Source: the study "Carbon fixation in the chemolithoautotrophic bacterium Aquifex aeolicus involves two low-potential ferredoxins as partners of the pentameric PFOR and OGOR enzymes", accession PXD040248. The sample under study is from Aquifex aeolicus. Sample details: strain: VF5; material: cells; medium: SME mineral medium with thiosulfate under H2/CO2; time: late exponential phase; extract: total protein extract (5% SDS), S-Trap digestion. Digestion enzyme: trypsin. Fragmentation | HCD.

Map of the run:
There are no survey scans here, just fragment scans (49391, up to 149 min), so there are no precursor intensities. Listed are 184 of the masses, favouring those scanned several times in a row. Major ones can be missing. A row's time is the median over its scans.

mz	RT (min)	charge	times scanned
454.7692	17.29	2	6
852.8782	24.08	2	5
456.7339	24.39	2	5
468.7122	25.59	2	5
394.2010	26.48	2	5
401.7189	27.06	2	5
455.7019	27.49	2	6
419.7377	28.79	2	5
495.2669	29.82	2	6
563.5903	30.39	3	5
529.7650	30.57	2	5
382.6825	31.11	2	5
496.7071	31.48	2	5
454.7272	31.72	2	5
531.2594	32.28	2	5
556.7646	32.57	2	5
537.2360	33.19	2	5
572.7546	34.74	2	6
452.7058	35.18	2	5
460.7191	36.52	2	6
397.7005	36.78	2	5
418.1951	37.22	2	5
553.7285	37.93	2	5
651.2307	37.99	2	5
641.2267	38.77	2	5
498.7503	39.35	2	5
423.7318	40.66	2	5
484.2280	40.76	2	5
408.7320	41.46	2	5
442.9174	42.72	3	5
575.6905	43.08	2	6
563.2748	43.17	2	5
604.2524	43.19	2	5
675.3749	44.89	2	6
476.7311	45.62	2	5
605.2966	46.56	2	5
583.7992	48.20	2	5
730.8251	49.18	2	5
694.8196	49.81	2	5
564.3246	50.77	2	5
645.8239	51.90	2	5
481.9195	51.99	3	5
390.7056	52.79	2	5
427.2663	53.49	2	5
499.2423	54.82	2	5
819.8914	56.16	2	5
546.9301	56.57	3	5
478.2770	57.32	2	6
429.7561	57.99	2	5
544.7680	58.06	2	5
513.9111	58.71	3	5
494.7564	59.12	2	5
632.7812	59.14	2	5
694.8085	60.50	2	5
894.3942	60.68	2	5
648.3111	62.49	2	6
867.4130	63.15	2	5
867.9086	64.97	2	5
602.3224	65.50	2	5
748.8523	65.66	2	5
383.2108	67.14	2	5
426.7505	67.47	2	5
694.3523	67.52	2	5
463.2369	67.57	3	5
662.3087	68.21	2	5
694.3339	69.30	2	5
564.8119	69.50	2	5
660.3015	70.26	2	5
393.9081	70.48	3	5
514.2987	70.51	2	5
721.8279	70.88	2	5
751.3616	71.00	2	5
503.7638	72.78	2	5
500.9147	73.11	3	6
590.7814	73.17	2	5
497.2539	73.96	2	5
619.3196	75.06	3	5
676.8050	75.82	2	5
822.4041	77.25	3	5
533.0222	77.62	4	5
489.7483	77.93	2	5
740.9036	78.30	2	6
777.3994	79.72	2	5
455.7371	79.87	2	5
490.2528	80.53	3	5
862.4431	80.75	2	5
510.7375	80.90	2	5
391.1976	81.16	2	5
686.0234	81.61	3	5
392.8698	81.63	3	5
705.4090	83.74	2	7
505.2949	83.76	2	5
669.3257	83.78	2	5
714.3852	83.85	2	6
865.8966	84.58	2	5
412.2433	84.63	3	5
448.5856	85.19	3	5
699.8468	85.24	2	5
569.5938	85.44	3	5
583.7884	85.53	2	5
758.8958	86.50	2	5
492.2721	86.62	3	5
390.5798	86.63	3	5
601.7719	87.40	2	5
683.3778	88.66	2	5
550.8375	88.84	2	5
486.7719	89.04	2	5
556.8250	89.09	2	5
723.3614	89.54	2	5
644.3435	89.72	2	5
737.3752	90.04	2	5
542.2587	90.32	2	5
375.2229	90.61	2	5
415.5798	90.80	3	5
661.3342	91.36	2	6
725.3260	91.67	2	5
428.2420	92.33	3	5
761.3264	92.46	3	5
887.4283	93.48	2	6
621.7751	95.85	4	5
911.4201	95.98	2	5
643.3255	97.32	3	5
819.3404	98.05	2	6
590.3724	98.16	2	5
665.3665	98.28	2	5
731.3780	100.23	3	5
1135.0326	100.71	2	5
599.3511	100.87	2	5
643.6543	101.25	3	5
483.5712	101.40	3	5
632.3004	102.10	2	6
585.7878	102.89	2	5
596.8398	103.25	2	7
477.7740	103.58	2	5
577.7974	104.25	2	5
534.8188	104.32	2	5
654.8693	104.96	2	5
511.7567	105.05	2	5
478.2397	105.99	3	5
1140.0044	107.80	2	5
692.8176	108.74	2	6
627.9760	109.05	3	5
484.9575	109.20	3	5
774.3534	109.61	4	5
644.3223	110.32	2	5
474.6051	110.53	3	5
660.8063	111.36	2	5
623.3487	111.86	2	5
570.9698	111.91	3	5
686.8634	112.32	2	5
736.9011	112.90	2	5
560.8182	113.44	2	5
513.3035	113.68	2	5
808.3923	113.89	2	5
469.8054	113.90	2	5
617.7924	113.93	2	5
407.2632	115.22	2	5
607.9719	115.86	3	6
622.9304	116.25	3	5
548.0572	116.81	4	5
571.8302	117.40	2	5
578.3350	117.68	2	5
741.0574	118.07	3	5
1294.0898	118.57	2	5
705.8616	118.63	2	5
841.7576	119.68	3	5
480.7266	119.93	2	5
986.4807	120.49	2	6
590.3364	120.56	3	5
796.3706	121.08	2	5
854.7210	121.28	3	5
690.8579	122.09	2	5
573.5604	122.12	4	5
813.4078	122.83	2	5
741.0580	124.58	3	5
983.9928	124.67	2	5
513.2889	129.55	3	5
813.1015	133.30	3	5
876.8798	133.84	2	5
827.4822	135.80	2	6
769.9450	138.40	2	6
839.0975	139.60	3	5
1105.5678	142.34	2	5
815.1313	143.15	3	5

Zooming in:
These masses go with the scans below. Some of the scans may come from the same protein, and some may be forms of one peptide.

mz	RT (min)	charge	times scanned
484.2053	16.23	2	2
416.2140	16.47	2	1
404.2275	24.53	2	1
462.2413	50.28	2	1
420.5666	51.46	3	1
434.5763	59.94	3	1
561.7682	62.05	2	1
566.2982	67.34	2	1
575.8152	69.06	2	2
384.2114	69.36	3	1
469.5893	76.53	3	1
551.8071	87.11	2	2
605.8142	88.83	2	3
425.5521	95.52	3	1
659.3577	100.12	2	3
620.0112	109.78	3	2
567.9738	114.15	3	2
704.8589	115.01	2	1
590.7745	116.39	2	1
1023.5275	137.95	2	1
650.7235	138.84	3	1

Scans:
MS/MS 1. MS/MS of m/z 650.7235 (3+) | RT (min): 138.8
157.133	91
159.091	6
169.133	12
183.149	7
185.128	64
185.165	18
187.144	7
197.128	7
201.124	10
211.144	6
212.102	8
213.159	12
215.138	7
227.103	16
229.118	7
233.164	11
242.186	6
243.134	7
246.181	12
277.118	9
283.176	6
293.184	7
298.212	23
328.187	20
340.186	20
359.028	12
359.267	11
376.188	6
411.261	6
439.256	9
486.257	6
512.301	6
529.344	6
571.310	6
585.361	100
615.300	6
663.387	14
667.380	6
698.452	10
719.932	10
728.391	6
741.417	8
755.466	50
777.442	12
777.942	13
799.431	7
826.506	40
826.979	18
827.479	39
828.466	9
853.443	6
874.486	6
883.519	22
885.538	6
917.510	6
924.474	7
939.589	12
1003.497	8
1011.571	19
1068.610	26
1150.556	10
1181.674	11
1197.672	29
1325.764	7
Best match: AIIVDLKEELAGIPELVK
Probability: 0.99
Source protein: Uncharacterized protein (aq_1333, O67352)
Peak assignments:
y5	585.361
a2	157.133
b2	185.128
y7	755.466
y8	826.506
y11	1197.672
b3	298.212
y16^2+	883.519
internal IPE	340.186
internal IVD	328.187
b9	1011.571
y15^2+	826.979
internal IV-CO	185.165
internal PE	227.103
y12^2+	663.387
y14^2+ isotope	777.942
internal IV	213.159
y14^2+	777.442
y9	939.589
y2	246.181
y3	359.267
y6	698.452
internal DL-CO	201.124
y13^2+	719.932
internal PELV	439.256
internal IP-CO	183.149
internal EL-CO	215.138
y5^2+	293.184
y12	1325.764
internal DL	229.118
internal EL	243.134
internal IP	211.144
internal LK	242.186
internal DLKE	486.257

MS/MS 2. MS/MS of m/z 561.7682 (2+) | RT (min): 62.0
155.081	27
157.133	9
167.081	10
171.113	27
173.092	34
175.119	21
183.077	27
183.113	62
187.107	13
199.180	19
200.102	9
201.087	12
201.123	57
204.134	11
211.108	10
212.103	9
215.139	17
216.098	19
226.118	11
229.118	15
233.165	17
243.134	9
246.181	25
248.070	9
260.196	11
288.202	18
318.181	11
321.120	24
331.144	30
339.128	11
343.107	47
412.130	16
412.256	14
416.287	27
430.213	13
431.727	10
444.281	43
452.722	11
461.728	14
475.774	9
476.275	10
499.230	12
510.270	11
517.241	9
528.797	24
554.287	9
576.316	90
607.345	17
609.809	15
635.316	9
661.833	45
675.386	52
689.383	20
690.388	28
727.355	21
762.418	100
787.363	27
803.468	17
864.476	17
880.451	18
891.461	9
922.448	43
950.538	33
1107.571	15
Best match: EAC(cam)SVC(cam)GLVK
Probability: 0.99
Source protein: Uncharacterized protein (aq_1333, O67352)
Peak assignments:
y7	762.418
y5	576.316
y6	675.386
b3-H2O	343.107
y8	922.448
a2	173.092
internal C(cam)GL	331.144
b2-H2O	183.077
y4	416.287
y2	246.181
y8^2+	461.728
internal VC(cam)GL	430.213
b2	201.087
y8-H2O^2+	452.722

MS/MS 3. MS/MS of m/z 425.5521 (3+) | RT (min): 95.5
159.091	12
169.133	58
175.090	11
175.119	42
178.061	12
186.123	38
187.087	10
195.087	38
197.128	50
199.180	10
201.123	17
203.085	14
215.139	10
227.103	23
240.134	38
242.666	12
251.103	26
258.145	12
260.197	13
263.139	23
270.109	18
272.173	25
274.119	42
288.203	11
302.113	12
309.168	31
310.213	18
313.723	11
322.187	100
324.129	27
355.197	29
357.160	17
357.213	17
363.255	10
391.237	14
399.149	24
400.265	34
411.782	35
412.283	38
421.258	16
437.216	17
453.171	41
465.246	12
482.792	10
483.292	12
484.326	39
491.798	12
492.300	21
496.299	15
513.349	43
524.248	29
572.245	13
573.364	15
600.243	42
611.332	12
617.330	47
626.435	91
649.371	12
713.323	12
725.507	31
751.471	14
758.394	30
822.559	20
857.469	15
Best match: DWEKVPEKPF
Probability: 0.90
Source protein: Probable transaldolase (tal, O66520)
Peak assignments:
y5	617.330
a2	274.119
y5^2+	309.168
y2	263.139
y3	391.237
b2	302.113
imm(W)	159.091

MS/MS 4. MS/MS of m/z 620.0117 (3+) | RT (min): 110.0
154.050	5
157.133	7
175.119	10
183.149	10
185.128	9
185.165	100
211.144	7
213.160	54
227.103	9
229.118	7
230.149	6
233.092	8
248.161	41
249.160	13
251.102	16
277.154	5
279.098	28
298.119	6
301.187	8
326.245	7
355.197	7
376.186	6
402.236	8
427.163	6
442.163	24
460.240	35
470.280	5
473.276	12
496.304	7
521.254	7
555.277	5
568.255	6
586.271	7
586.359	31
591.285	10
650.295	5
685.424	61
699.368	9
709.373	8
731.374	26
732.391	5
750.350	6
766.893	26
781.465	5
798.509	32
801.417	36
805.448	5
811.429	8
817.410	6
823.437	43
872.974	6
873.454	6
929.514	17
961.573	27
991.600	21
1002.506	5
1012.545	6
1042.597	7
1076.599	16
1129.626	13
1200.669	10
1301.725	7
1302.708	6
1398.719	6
Best match: IVLAC(cam)TASIKPIMPDTK
Probability: 0.99
Source protein: Uncharacterized protein aq_1776 (aq_1776, O67652)
Peak assignments:
a2	185.165
b2	213.160
y15^2+	823.437
y2	248.161
y7	801.417
y4	460.240
y13^2+	731.374
y14^2+	766.893
b9	929.514
y10	1129.626
y11	1200.669
y5	591.285
internal PI-CO	183.149
internal LA	185.128
y12	1301.725
internal PI	211.144
y9	1042.597
b3	326.245
internal LA-CO	157.133
y16^2+	872.974
y2-H2O	230.149
internal KPIM	470.280

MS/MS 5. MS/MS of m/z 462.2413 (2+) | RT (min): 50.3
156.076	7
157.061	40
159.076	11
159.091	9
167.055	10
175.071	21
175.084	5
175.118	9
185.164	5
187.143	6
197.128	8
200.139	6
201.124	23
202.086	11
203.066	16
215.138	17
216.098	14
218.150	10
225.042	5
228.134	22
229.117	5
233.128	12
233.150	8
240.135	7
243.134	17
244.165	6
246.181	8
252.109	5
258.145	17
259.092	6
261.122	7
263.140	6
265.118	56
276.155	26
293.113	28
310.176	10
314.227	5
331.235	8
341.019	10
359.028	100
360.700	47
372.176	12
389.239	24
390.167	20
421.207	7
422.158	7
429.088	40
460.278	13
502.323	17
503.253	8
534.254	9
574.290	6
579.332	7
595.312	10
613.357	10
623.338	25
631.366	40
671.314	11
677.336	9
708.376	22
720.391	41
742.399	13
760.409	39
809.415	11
Best match: YEEEIIK
Probability: 0.45
Source protein: HDOD domain-containing protein (aq_2044, O67832), if the peptide is right
Peak assignments:
a2	265.118
y5	631.366
y6	760.409
b2	293.113
y4	502.323
y6-H2O	742.399
internal EEI	372.176
y5-H2O	613.357
b3	422.158

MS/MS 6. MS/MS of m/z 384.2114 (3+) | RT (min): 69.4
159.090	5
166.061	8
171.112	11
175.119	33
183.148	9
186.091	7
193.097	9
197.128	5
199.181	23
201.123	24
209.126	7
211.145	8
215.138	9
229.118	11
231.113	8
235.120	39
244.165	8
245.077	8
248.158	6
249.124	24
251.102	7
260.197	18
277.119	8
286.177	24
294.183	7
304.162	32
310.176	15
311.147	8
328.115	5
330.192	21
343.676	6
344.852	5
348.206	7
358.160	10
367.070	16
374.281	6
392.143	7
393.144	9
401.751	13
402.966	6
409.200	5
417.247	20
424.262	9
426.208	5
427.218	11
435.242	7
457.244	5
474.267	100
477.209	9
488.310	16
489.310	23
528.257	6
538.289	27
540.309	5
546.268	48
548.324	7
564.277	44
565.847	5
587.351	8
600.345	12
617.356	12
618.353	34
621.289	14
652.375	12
Best match: HPLTDIGLER
Probability: 0.99
Source protein: Probable transaldolase (tal, O66520)
Peak assignments:
y4	474.267
b5-H2O	546.268
b5	564.277
b2	235.120
y1	175.119
y2	304.162
b3-H2O	330.192
y3	417.247
internal PLTD	427.218
y5	587.351
y5^2+	294.183
b3	348.206
y3^2+	209.126
y4-NH3	457.244

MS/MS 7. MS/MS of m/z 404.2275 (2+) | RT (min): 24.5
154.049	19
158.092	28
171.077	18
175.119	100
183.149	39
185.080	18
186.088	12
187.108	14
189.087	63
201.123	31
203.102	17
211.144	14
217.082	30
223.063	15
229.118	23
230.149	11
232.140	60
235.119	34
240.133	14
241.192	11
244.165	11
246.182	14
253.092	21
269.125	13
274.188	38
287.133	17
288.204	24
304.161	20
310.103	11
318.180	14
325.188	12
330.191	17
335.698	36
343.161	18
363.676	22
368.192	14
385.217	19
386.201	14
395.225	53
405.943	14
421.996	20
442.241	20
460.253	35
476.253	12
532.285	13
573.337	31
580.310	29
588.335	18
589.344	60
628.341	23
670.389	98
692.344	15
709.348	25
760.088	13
Best match: HPILDGR
Probability: 0.98
Source protein: HDOD domain-containing protein (aq_2044, O67832)
Peak assignments:
y1	175.119
y6	670.389
y2	232.140
precursor-H2O^2+	395.225
y6^2+	335.698
y4	460.253
b2	235.119
y5	573.337
y1-NH3	158.092
y4-H2O	442.241
b3-H2O	330.191

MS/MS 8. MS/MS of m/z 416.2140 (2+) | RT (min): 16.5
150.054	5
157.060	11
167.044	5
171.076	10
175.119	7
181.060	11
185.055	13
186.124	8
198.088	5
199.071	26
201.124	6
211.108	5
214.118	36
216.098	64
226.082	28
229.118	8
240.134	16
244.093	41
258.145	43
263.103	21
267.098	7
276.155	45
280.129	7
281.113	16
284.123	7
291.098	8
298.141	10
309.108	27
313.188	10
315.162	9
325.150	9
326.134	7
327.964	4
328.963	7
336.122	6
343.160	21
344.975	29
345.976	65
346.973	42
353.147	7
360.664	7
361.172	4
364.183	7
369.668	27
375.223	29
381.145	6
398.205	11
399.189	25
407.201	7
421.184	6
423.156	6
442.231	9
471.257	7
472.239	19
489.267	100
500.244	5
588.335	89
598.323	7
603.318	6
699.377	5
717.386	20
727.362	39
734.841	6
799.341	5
Best match: NEVNVEK
Probability: 0.99
Source protein: Uncharacterized protein aq_1776 (aq_1776, O67652)
Peak assignments:
y4	489.267
y5	588.335
a2	216.098
y2	276.155
y2-H2O	258.145
b2	244.093
internal VN	214.118
y3	375.223
b2-H2O	226.082
b3	343.160
y6	717.386
y4-NH3	472.239
internal VNV	313.188
b3-H2O	325.150
internal EVNV	442.231
a3	315.162
internal VN-CO	186.124
internal EV	229.118
b3-NH3	326.134
y4-H2O	471.257
internal EV-CO	201.124
internal EV-H2O	211.108

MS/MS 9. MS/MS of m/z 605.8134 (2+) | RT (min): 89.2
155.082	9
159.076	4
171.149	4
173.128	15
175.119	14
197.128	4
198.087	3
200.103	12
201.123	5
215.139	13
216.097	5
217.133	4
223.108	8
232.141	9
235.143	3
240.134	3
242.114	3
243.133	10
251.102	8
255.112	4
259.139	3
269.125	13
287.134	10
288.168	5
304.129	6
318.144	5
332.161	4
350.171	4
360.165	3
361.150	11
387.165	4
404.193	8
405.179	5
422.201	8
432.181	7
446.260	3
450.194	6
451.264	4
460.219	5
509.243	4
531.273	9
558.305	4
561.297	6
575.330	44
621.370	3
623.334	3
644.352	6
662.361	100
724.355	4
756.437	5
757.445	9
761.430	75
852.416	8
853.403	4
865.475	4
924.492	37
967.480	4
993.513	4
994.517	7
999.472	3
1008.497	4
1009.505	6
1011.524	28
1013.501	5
Best match: AGASYVSPFVGR
Probability: 0.99
Source protein: Probable transaldolase (tal, O66520)
Peak assignments:
y6	662.361
y7	761.430
y5	575.330
y8	924.492
y9	1011.524
y1	175.119
b4-H2O	269.125
b3	200.103
b4	287.134
y2	232.141
internal SY-CO	223.108
internal SY	251.102
a5	422.201
b5	450.194
y6-H2O	644.352
internal GAS	216.097
y9-H2O	993.513
internal SPF	332.161
y5-NH3	558.305
internal AS	159.076
internal SYV	350.171
a4	259.139
internal GAS-H2O	198.087

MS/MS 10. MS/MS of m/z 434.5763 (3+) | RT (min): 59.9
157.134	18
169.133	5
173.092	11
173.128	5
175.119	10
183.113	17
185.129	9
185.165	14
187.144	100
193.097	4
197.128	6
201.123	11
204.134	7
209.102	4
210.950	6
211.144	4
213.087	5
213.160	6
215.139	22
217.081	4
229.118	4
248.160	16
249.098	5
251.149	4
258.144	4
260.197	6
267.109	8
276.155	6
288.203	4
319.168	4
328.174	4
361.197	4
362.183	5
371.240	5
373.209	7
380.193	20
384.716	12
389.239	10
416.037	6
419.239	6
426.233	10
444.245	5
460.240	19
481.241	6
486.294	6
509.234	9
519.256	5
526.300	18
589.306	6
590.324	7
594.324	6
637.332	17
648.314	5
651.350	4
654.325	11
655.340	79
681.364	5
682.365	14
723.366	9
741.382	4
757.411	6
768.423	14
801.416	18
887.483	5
Against scan 4, the neutral mass is about 556.31 Da lighter. Recurring here: scan 4's y2, y4 and y7. Moved by the same mass: scan 4's b9 to 373.209 (b4 here).
Best match: TASIKPIMPDTK
Probability: 0.70
Source protein: Uncharacterized protein aq_1776 (aq_1776, O67652), if the peptide is right
Peak assignments:
y4	460.240
y7	801.416
y2	248.160
b2	173.092
b4	373.209

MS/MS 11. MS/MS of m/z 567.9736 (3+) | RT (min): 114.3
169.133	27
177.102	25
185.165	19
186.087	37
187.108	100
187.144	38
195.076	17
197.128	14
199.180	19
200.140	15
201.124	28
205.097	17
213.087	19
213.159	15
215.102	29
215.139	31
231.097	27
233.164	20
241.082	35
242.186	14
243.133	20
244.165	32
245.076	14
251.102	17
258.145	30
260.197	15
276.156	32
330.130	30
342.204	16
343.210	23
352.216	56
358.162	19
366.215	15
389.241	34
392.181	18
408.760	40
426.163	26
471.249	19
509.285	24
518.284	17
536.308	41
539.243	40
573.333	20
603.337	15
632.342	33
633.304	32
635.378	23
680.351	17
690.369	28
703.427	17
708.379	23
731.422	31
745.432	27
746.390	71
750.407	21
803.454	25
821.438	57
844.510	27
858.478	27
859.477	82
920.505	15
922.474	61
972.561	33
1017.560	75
Best match: unknown
Several fragments fit a peptide of similar m/z: RKPYSVILLDEIEK, charge 3, m/z 568.33; its peaks: y2 276.156, y3 389.241, y4 518.284, b6 731.422, y6 746.390, b7 844.510, y7 859.477, y8 972.561

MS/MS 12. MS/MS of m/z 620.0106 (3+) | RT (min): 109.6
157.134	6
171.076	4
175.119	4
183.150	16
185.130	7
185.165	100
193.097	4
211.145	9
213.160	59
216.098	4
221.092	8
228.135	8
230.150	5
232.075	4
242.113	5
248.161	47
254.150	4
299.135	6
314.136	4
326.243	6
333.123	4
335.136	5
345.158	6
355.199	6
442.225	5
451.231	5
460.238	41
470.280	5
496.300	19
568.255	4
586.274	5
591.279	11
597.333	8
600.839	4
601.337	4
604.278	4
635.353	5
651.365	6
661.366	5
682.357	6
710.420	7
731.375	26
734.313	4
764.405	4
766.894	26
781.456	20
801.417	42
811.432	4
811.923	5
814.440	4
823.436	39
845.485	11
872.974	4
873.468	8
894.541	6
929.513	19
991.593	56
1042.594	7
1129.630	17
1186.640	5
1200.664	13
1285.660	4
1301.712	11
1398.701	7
Same precursor as scan 4 and at about the same time. Recurring here: scan 4's y9, y10, y11, y12, y13^2+, y14^2+, y15^2+ and y16^2+.
Best match: IVLAC(cam)TASIKPIMPDTK
Probability: 0.99
Source protein: Uncharacterized protein aq_1776 (aq_1776, O67652)
Peak assignments:
a2	185.165
b2	213.160
y2	248.161
y7	801.417
y4	460.238
y15^2+	823.436
y14^2+	766.894
y13^2+	731.375
b9	929.513
y10	1129.630
internal PI-CO	183.150
y11	1200.664
y12	1301.712
y5	591.279
internal PI	211.145
y16^2+ isotope	873.468
y9	1042.594
internal LA	185.130
internal LAC(cam)	345.158
b3	326.243
y12^2+	651.365
internal LA-CO	157.134
y4-H2O	442.225
y2-H2O	230.150
internal KPIM	470.280
y16^2+	872.974
y11^2+ isotope	601.337
internal AC(cam)T	333.123
internal AC(cam)	232.075
y11^2+	600.839
internal PDT	314.136
Likely interfering peptide: YGNTSAASIPIALHEAIK, charge 3, m/z 619.33; its peaks: b2 221.092, b3 335.136, y5 597.333, y6 710.420, y7 781.456, y8 894.541, y9 991.593

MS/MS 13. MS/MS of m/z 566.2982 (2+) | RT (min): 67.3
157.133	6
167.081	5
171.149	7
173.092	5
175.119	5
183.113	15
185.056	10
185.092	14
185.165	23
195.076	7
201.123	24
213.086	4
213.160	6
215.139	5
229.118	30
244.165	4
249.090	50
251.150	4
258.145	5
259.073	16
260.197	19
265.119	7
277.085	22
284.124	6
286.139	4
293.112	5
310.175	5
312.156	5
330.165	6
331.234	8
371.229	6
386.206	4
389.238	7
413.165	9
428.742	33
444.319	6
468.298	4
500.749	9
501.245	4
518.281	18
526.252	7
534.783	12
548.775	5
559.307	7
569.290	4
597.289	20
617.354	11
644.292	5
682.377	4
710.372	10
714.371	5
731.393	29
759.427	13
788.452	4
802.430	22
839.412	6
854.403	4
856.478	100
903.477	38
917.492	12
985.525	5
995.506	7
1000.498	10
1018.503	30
Best match: LDTANVEEIK
Probability: 0.99
Source protein: Probable transaldolase (tal, O66520)
Peak assignments:
y8	903.477
b2	229.118
y9	1018.503
y6	731.393
a2	201.123
y7	802.430
b6-NH3	597.289
y2	260.197
y4	518.281
y5	617.354
y9-H2O	1000.498
y9-H2O^2+	500.749
y3	389.238
y3-H2O	371.229
b3	330.165
y6-NH3	714.371
b3-H2O	312.156
y9-NH3^2+	501.245
internal TANV	386.206

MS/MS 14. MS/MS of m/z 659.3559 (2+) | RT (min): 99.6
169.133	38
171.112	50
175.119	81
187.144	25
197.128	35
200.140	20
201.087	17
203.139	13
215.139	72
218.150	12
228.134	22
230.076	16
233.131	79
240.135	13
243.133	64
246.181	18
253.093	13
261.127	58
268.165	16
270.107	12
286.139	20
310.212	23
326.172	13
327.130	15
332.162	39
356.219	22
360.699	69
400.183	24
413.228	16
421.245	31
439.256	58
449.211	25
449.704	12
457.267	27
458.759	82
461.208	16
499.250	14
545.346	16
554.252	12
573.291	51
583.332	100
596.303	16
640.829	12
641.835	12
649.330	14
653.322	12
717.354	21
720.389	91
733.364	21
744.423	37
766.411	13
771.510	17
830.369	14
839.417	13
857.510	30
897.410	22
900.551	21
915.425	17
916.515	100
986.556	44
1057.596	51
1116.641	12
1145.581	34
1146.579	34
Best match: M(ox)LAELGENVVVK
Probability: 0.90
Source protein: Probable transaldolase (tal, O66520)
Peak assignments:
a2	233.131
b2	261.127
y10	1057.596
y9	986.556
b3	332.162
y7	744.423
b2-CH4SO	197.128
y8	857.510
y2	246.181
b4	461.208
b3-CH4SO	268.165

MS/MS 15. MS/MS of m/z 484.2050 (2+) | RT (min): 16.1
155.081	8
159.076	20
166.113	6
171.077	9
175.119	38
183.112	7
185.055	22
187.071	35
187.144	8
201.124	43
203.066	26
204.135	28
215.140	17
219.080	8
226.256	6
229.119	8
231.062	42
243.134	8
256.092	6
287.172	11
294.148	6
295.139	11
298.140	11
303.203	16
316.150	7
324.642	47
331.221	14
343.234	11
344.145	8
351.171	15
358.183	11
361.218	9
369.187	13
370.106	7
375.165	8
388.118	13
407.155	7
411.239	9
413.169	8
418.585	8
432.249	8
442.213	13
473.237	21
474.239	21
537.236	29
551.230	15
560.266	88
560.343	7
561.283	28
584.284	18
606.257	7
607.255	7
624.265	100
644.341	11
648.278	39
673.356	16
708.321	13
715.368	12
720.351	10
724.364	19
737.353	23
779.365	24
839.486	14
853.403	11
Best match: DDISGEGM(ox)K
Probability: 0.99
Source protein: Probable transaldolase (tal, O66520)
Peak assignments:
y6	624.265
y6-CH4SO	560.266
b2	231.062
y5	537.236
a2	203.066
y7	737.353
y5-CH4SO	473.237
y7-CH4SO	673.356
y3	351.171
y3-CH4SO	287.172
b4-H2O	413.169
b3	344.145
a3	316.150
y6-H2O	606.257
y2	294.148

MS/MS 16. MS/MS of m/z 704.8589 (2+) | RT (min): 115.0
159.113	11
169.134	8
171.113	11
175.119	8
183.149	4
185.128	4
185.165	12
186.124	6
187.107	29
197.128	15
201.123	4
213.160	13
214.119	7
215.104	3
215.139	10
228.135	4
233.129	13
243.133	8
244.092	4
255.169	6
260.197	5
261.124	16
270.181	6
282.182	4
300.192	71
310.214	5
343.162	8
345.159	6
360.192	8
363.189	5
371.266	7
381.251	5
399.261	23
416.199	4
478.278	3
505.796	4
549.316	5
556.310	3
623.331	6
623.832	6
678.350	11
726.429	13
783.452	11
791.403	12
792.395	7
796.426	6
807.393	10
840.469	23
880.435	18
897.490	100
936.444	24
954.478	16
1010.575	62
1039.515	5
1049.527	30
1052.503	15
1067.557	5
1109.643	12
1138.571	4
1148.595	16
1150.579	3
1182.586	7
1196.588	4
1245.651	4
Best match: YPVLEEEAGFVR
Probability: 0.99
Source protein: Uncharacterized protein (aq_1333, O67352)
Peak assignments:
y9	1049.527
y8	936.444
b2	261.124
y10	1148.595
a2	233.129
y7	807.393
y1	175.119
b3	360.192
y11^2+ isotope	623.832
y11^2+	623.331
y5	549.316
y11	1245.651
y4	478.278
Likely interfering peptide: SVLVIGGGPAGLAAAR, charge 2, m/z 704.92; its peaks: b2 187.107, b3 300.192, b4 399.261, y8 726.429, y9 783.452, y10 840.469, y11 897.490, y12 1010.575, y13 1109.643

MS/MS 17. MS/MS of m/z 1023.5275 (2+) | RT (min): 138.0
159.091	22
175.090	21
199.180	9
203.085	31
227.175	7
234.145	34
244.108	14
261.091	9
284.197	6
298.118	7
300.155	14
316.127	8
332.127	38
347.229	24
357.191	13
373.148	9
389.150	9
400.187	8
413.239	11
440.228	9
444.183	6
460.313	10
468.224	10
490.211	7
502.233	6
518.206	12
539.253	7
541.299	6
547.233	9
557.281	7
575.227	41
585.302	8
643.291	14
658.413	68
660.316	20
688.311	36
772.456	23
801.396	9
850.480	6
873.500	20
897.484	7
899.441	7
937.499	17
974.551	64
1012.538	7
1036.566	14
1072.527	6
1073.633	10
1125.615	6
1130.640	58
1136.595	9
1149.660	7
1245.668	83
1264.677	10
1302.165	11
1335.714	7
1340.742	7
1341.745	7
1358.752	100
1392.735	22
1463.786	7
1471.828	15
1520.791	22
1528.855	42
Best match: AMEWGILDGVTTNPTLISK
Probability: 0.99
Source protein: Probable transaldolase (tal, O66520)
Peak assignments:
y13	1358.752
y12	1245.668
y6	658.413
y9	974.551
y11	1130.640
y15	1528.855
b5	575.227
b3	332.127
b6	688.311
y2	234.145
b2	203.085
y3	347.229
y7	772.456
imm(W)	159.091
a2	175.090
y8	873.500
a6	660.316
y14	1471.828
internal WG	244.108
internal WGI	357.191
b4	518.206
y4	460.313
b7	801.396
a5	547.233
internal IL-CO	199.180
internal ME	261.091
internal EWG	373.148
internal EW	316.127
internal IL	227.175
a4	490.211
internal EW-H2O	298.118
y13-H2O isotope	1341.745
y13-H2O	1340.742
internal GIL	284.197

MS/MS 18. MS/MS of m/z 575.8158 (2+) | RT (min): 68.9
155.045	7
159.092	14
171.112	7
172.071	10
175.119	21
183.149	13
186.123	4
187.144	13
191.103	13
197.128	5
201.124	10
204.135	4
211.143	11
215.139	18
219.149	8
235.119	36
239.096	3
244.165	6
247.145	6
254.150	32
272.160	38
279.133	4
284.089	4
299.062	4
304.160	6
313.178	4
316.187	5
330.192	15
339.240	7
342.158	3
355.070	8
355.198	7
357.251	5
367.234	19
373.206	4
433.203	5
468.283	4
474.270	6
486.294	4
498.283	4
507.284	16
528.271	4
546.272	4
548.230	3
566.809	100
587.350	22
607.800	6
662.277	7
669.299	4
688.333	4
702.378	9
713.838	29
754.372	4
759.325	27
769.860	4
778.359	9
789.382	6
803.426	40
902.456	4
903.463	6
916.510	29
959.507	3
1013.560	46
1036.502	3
The same neutral mass as scan 6, in a different charge state and at about the same time. Shared peaks include that scan's b2, y1, y2, y4 and y5.
Best match: HPLTDIGLER
Probability: 0.99
Source protein: Probable transaldolase (tal, O66520)
Peak assignments:
precursor-H2O^2+	566.809
y9	1013.560
y7	803.426
b2	235.119
y8	916.510
y5	587.350
y1	175.119
internal LT	215.139
y9^2+	507.284
b3-H2O	330.192
internal PL-CO	183.149
internal LT-CO	187.144
internal PL	211.143
y6	702.378
internal IG	171.112
y2	304.160
y4	474.270
internal LT-H2O	197.128
b5-H2O	546.272
y9-H2O^2+	498.283
Likely interfering peptide: GNEPDRIWPNDEER, charge 3, m/z 576.26; its peaks: b2 172.071, y3 433.203, y4 548.230, y5 662.277, b6 669.299, y6 759.325

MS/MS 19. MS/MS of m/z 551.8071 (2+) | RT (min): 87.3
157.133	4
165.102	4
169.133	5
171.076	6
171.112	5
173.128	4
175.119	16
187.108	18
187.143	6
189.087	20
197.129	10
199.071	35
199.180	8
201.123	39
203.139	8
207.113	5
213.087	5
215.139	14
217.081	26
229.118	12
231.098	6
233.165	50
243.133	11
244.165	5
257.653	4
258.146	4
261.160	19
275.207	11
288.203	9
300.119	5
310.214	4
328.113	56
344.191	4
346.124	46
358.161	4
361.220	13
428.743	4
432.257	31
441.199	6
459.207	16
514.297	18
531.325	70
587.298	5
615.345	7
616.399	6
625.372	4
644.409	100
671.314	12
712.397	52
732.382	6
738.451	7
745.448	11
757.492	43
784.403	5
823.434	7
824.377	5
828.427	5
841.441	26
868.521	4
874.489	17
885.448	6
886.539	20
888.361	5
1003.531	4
Best match: DTEIIVASVR
Probability: 0.99
Source protein: Probable transaldolase (tal, O66520)
Peak assignments:
y6	644.409
y5	531.325
b3-H2O	328.113
b3	346.124
y7	757.492
b2-H2O	199.071
y4	432.257
b2	217.081
a2	189.087
y8	886.539
y5-NH3	514.297
internal SV	187.108
b4	459.207
y1	175.119
internal EI-CO	215.139
y3	361.220
internal EI	243.133
internal TE	231.098
b4-H2O	441.199
internal TE-H2O	213.087
internal VA	171.112
y3-NH3	344.191
y5-NH3^2+	257.653
internal VAS	258.146
y8-H2O	868.521

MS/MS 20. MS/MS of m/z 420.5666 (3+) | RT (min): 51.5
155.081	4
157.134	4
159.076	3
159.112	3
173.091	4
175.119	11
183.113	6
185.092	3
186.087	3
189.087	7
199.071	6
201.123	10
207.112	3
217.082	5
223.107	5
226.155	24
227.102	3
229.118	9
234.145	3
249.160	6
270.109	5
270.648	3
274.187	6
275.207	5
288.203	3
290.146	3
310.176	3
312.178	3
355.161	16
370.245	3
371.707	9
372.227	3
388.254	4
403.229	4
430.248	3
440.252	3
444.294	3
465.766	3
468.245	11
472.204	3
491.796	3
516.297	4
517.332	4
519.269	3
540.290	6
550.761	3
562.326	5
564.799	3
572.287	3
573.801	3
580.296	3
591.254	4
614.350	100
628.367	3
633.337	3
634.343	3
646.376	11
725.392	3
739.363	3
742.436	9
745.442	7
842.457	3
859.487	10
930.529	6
Relative to scan 13, this peptide measures about 128.10 Da heavier. Shared peaks include that scan's b2. Moved by the same mass: scan 13's y3 to 517.332 (y4 here), y4 to 646.376 (y5 here), y5 to 745.442 (y6 here), y6 to 859.487 (y7 here), y7 to 930.529 (y8 here).
Best match: LDTANVEEIKK
Probability: 0.99
Source protein: Probable transaldolase (tal, O66520)
Peak assignments:
y5	646.376
a2	201.123
y7	859.487
b2	229.118
y6	745.442
y8	930.529
y2	275.207
y9^2+	516.297
y4	517.332
y10-H2O^2+	564.799
y10^2+	573.801
y7^2+	430.248
y8^2+	465.766
y5-H2O	628.367
y7-NH3	842.457

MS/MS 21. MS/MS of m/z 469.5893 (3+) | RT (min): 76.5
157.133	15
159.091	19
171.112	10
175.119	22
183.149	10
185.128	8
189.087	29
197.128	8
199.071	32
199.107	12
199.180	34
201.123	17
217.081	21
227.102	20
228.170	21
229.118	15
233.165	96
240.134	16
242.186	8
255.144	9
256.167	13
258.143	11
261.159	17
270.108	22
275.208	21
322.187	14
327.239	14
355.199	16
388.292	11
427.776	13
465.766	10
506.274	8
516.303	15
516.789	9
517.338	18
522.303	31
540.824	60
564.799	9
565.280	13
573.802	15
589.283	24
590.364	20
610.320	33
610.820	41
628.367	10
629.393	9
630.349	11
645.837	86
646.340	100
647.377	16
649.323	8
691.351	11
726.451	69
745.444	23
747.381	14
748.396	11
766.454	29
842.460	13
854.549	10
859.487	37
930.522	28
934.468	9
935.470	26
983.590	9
Relative to scan 20, this peptide measures about 147.07 Da heavier. The peaks in common include that scan's y2, y4, y6, y7, y8, y8^2+ and y10^2+.
Best match: FLDTANVEEIKK
Probability: 0.99
Source protein: Probable transaldolase (tal, O66520)
Peak assignments:
a2	233.165
y7	859.487
y8	930.522
y6	745.444
y2	275.208
y4	517.338
b2	261.159
y10^2+	573.802
y7-NH3	842.460
y11^2+	630.349
y3	388.292
y5-H2O	628.367
y8^2+	465.766
y10-H2O^2+	564.799

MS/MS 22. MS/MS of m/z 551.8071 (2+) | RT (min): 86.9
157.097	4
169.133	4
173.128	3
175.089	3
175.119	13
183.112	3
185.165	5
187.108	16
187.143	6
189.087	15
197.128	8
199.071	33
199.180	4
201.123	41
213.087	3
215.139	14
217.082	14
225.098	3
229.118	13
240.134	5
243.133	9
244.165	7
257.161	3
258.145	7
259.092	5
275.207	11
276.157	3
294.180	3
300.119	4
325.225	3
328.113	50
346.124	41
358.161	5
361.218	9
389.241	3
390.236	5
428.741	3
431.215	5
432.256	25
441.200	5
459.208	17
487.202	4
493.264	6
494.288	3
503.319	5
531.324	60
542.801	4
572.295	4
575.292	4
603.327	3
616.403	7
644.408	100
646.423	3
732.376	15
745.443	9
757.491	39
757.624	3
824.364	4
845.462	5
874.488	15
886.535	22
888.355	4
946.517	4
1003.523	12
Same precursor as scan 19 and at about the same time. The peaks in common include that scan's b4, y1, y3, y4, y5, y6, y7 and y8.
Best match: DTEIIVASVR
Probability: 0.99
Source protein: Probable transaldolase (tal, O66520)
Peak assignments:
y6	644.408
y5	531.324
b3-H2O	328.113
b3	346.124
y7	757.491
b2-H2O	199.071
y4	432.256
y8	886.535
b4	459.208
internal SV	187.108
a2	189.087
b2	217.082
internal EI-CO	215.139
y1	175.119
y3	361.218
internal EI	243.133
internal VAS	258.145
a4	431.215
b4-H2O	441.200
internal VAS-H2O	240.134
precursor-H2O^2+	542.801
b5	572.295
y2-NH3	257.161

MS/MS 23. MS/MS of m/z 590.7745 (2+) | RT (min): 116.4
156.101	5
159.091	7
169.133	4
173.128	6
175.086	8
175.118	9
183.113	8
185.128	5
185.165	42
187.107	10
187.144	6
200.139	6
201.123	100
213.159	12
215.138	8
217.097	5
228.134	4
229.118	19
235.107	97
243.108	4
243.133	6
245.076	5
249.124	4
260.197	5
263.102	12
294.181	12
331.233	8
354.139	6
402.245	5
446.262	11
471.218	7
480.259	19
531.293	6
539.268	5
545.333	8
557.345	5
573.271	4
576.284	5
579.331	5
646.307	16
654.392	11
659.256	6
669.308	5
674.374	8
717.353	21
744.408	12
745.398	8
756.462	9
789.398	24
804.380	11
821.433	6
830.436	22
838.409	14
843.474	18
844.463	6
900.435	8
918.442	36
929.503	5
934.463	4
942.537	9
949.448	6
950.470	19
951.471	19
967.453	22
Best match: DFEDEVDALK
Probability: 0.95
Source protein: HDOD domain-containing protein (aq_2044, O67832)
Peak assignments:
a2	235.107
y8	918.442
y7	789.398
b2	263.102
y4	446.262
y8-H2O	900.435
y6	674.374
y3	331.233
y5	545.333
y2	260.197

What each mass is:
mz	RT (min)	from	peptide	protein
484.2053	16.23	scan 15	DDISGEGM(ox)K	tal
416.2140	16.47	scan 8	NEVNVEK	aq_1776
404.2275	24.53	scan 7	HPILDGR	HDOD domain-containing protein (O67832)
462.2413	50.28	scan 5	YEEEIIK (only a guess)	HDOD domain-containing protein (O67832), if the peptide is right
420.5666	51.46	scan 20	LDTANVEEIKK	tal
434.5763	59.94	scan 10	TASIKPIMPDTK (uncertain)	aq_1776, if the peptide is right
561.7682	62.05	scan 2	EAC(cam)SVC(cam)GLVK	Uncharacterized protein (O67352)
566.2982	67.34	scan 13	LDTANVEEIK	tal
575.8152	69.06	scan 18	HPLTDIGLER	tal
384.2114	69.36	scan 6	HPLTDIGLER	tal
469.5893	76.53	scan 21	FLDTANVEEIKK	tal
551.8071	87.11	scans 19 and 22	DTEIIVASVR	tal
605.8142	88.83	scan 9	AGASYVSPFVGR	tal
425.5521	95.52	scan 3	DWEKVPEKPF	tal
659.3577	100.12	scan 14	M(ox)LAELGENVVVK	tal
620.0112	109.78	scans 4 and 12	IVLAC(cam)TASIKPIMPDTK	aq_1776
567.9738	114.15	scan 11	unknown	-
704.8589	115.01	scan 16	YPVLEEEAGFVR	Uncharacterized protein (O67352)
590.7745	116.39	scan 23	DFEDEVDALK	HDOD domain-containing protein (O67832)
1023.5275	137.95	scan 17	AMEWGILDGVTTNPTLISK	tal
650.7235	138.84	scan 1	AIIVDLKEELAGIPELVK	Uncharacterized protein (O67352)

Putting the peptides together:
- Scans 1, 2 and 16: 3 peptides of Uncharacterized protein (aq_1333, O67352). These scans cover residues 106-123, 128-137 and 182-193 of its 301 residues.
- Scans 3, 6, 9, 13, 14, 15, 17, 18, 19, 20, 21 and 22: 10 peptides of Probable transaldolase (tal, O66520). These scans cover residues 4-34, 72-83, 121-132, 134-142, 157-166, 195-204 and 208-217 of its 217 residues.
- Scans 4, 8 and 12: 2 peptides of Uncharacterized protein aq_1776 (aq_1776, O67652). These scans cover residues 139-162 of its 236 residues. Scan 10 may belong here too.
- Scans 7 and 23: 2 peptides of HDOD domain-containing protein (aq_2044, O67832). These scans cover residues 7-13 and 136-145 of its 392 residues. Scan 5 may belong here too.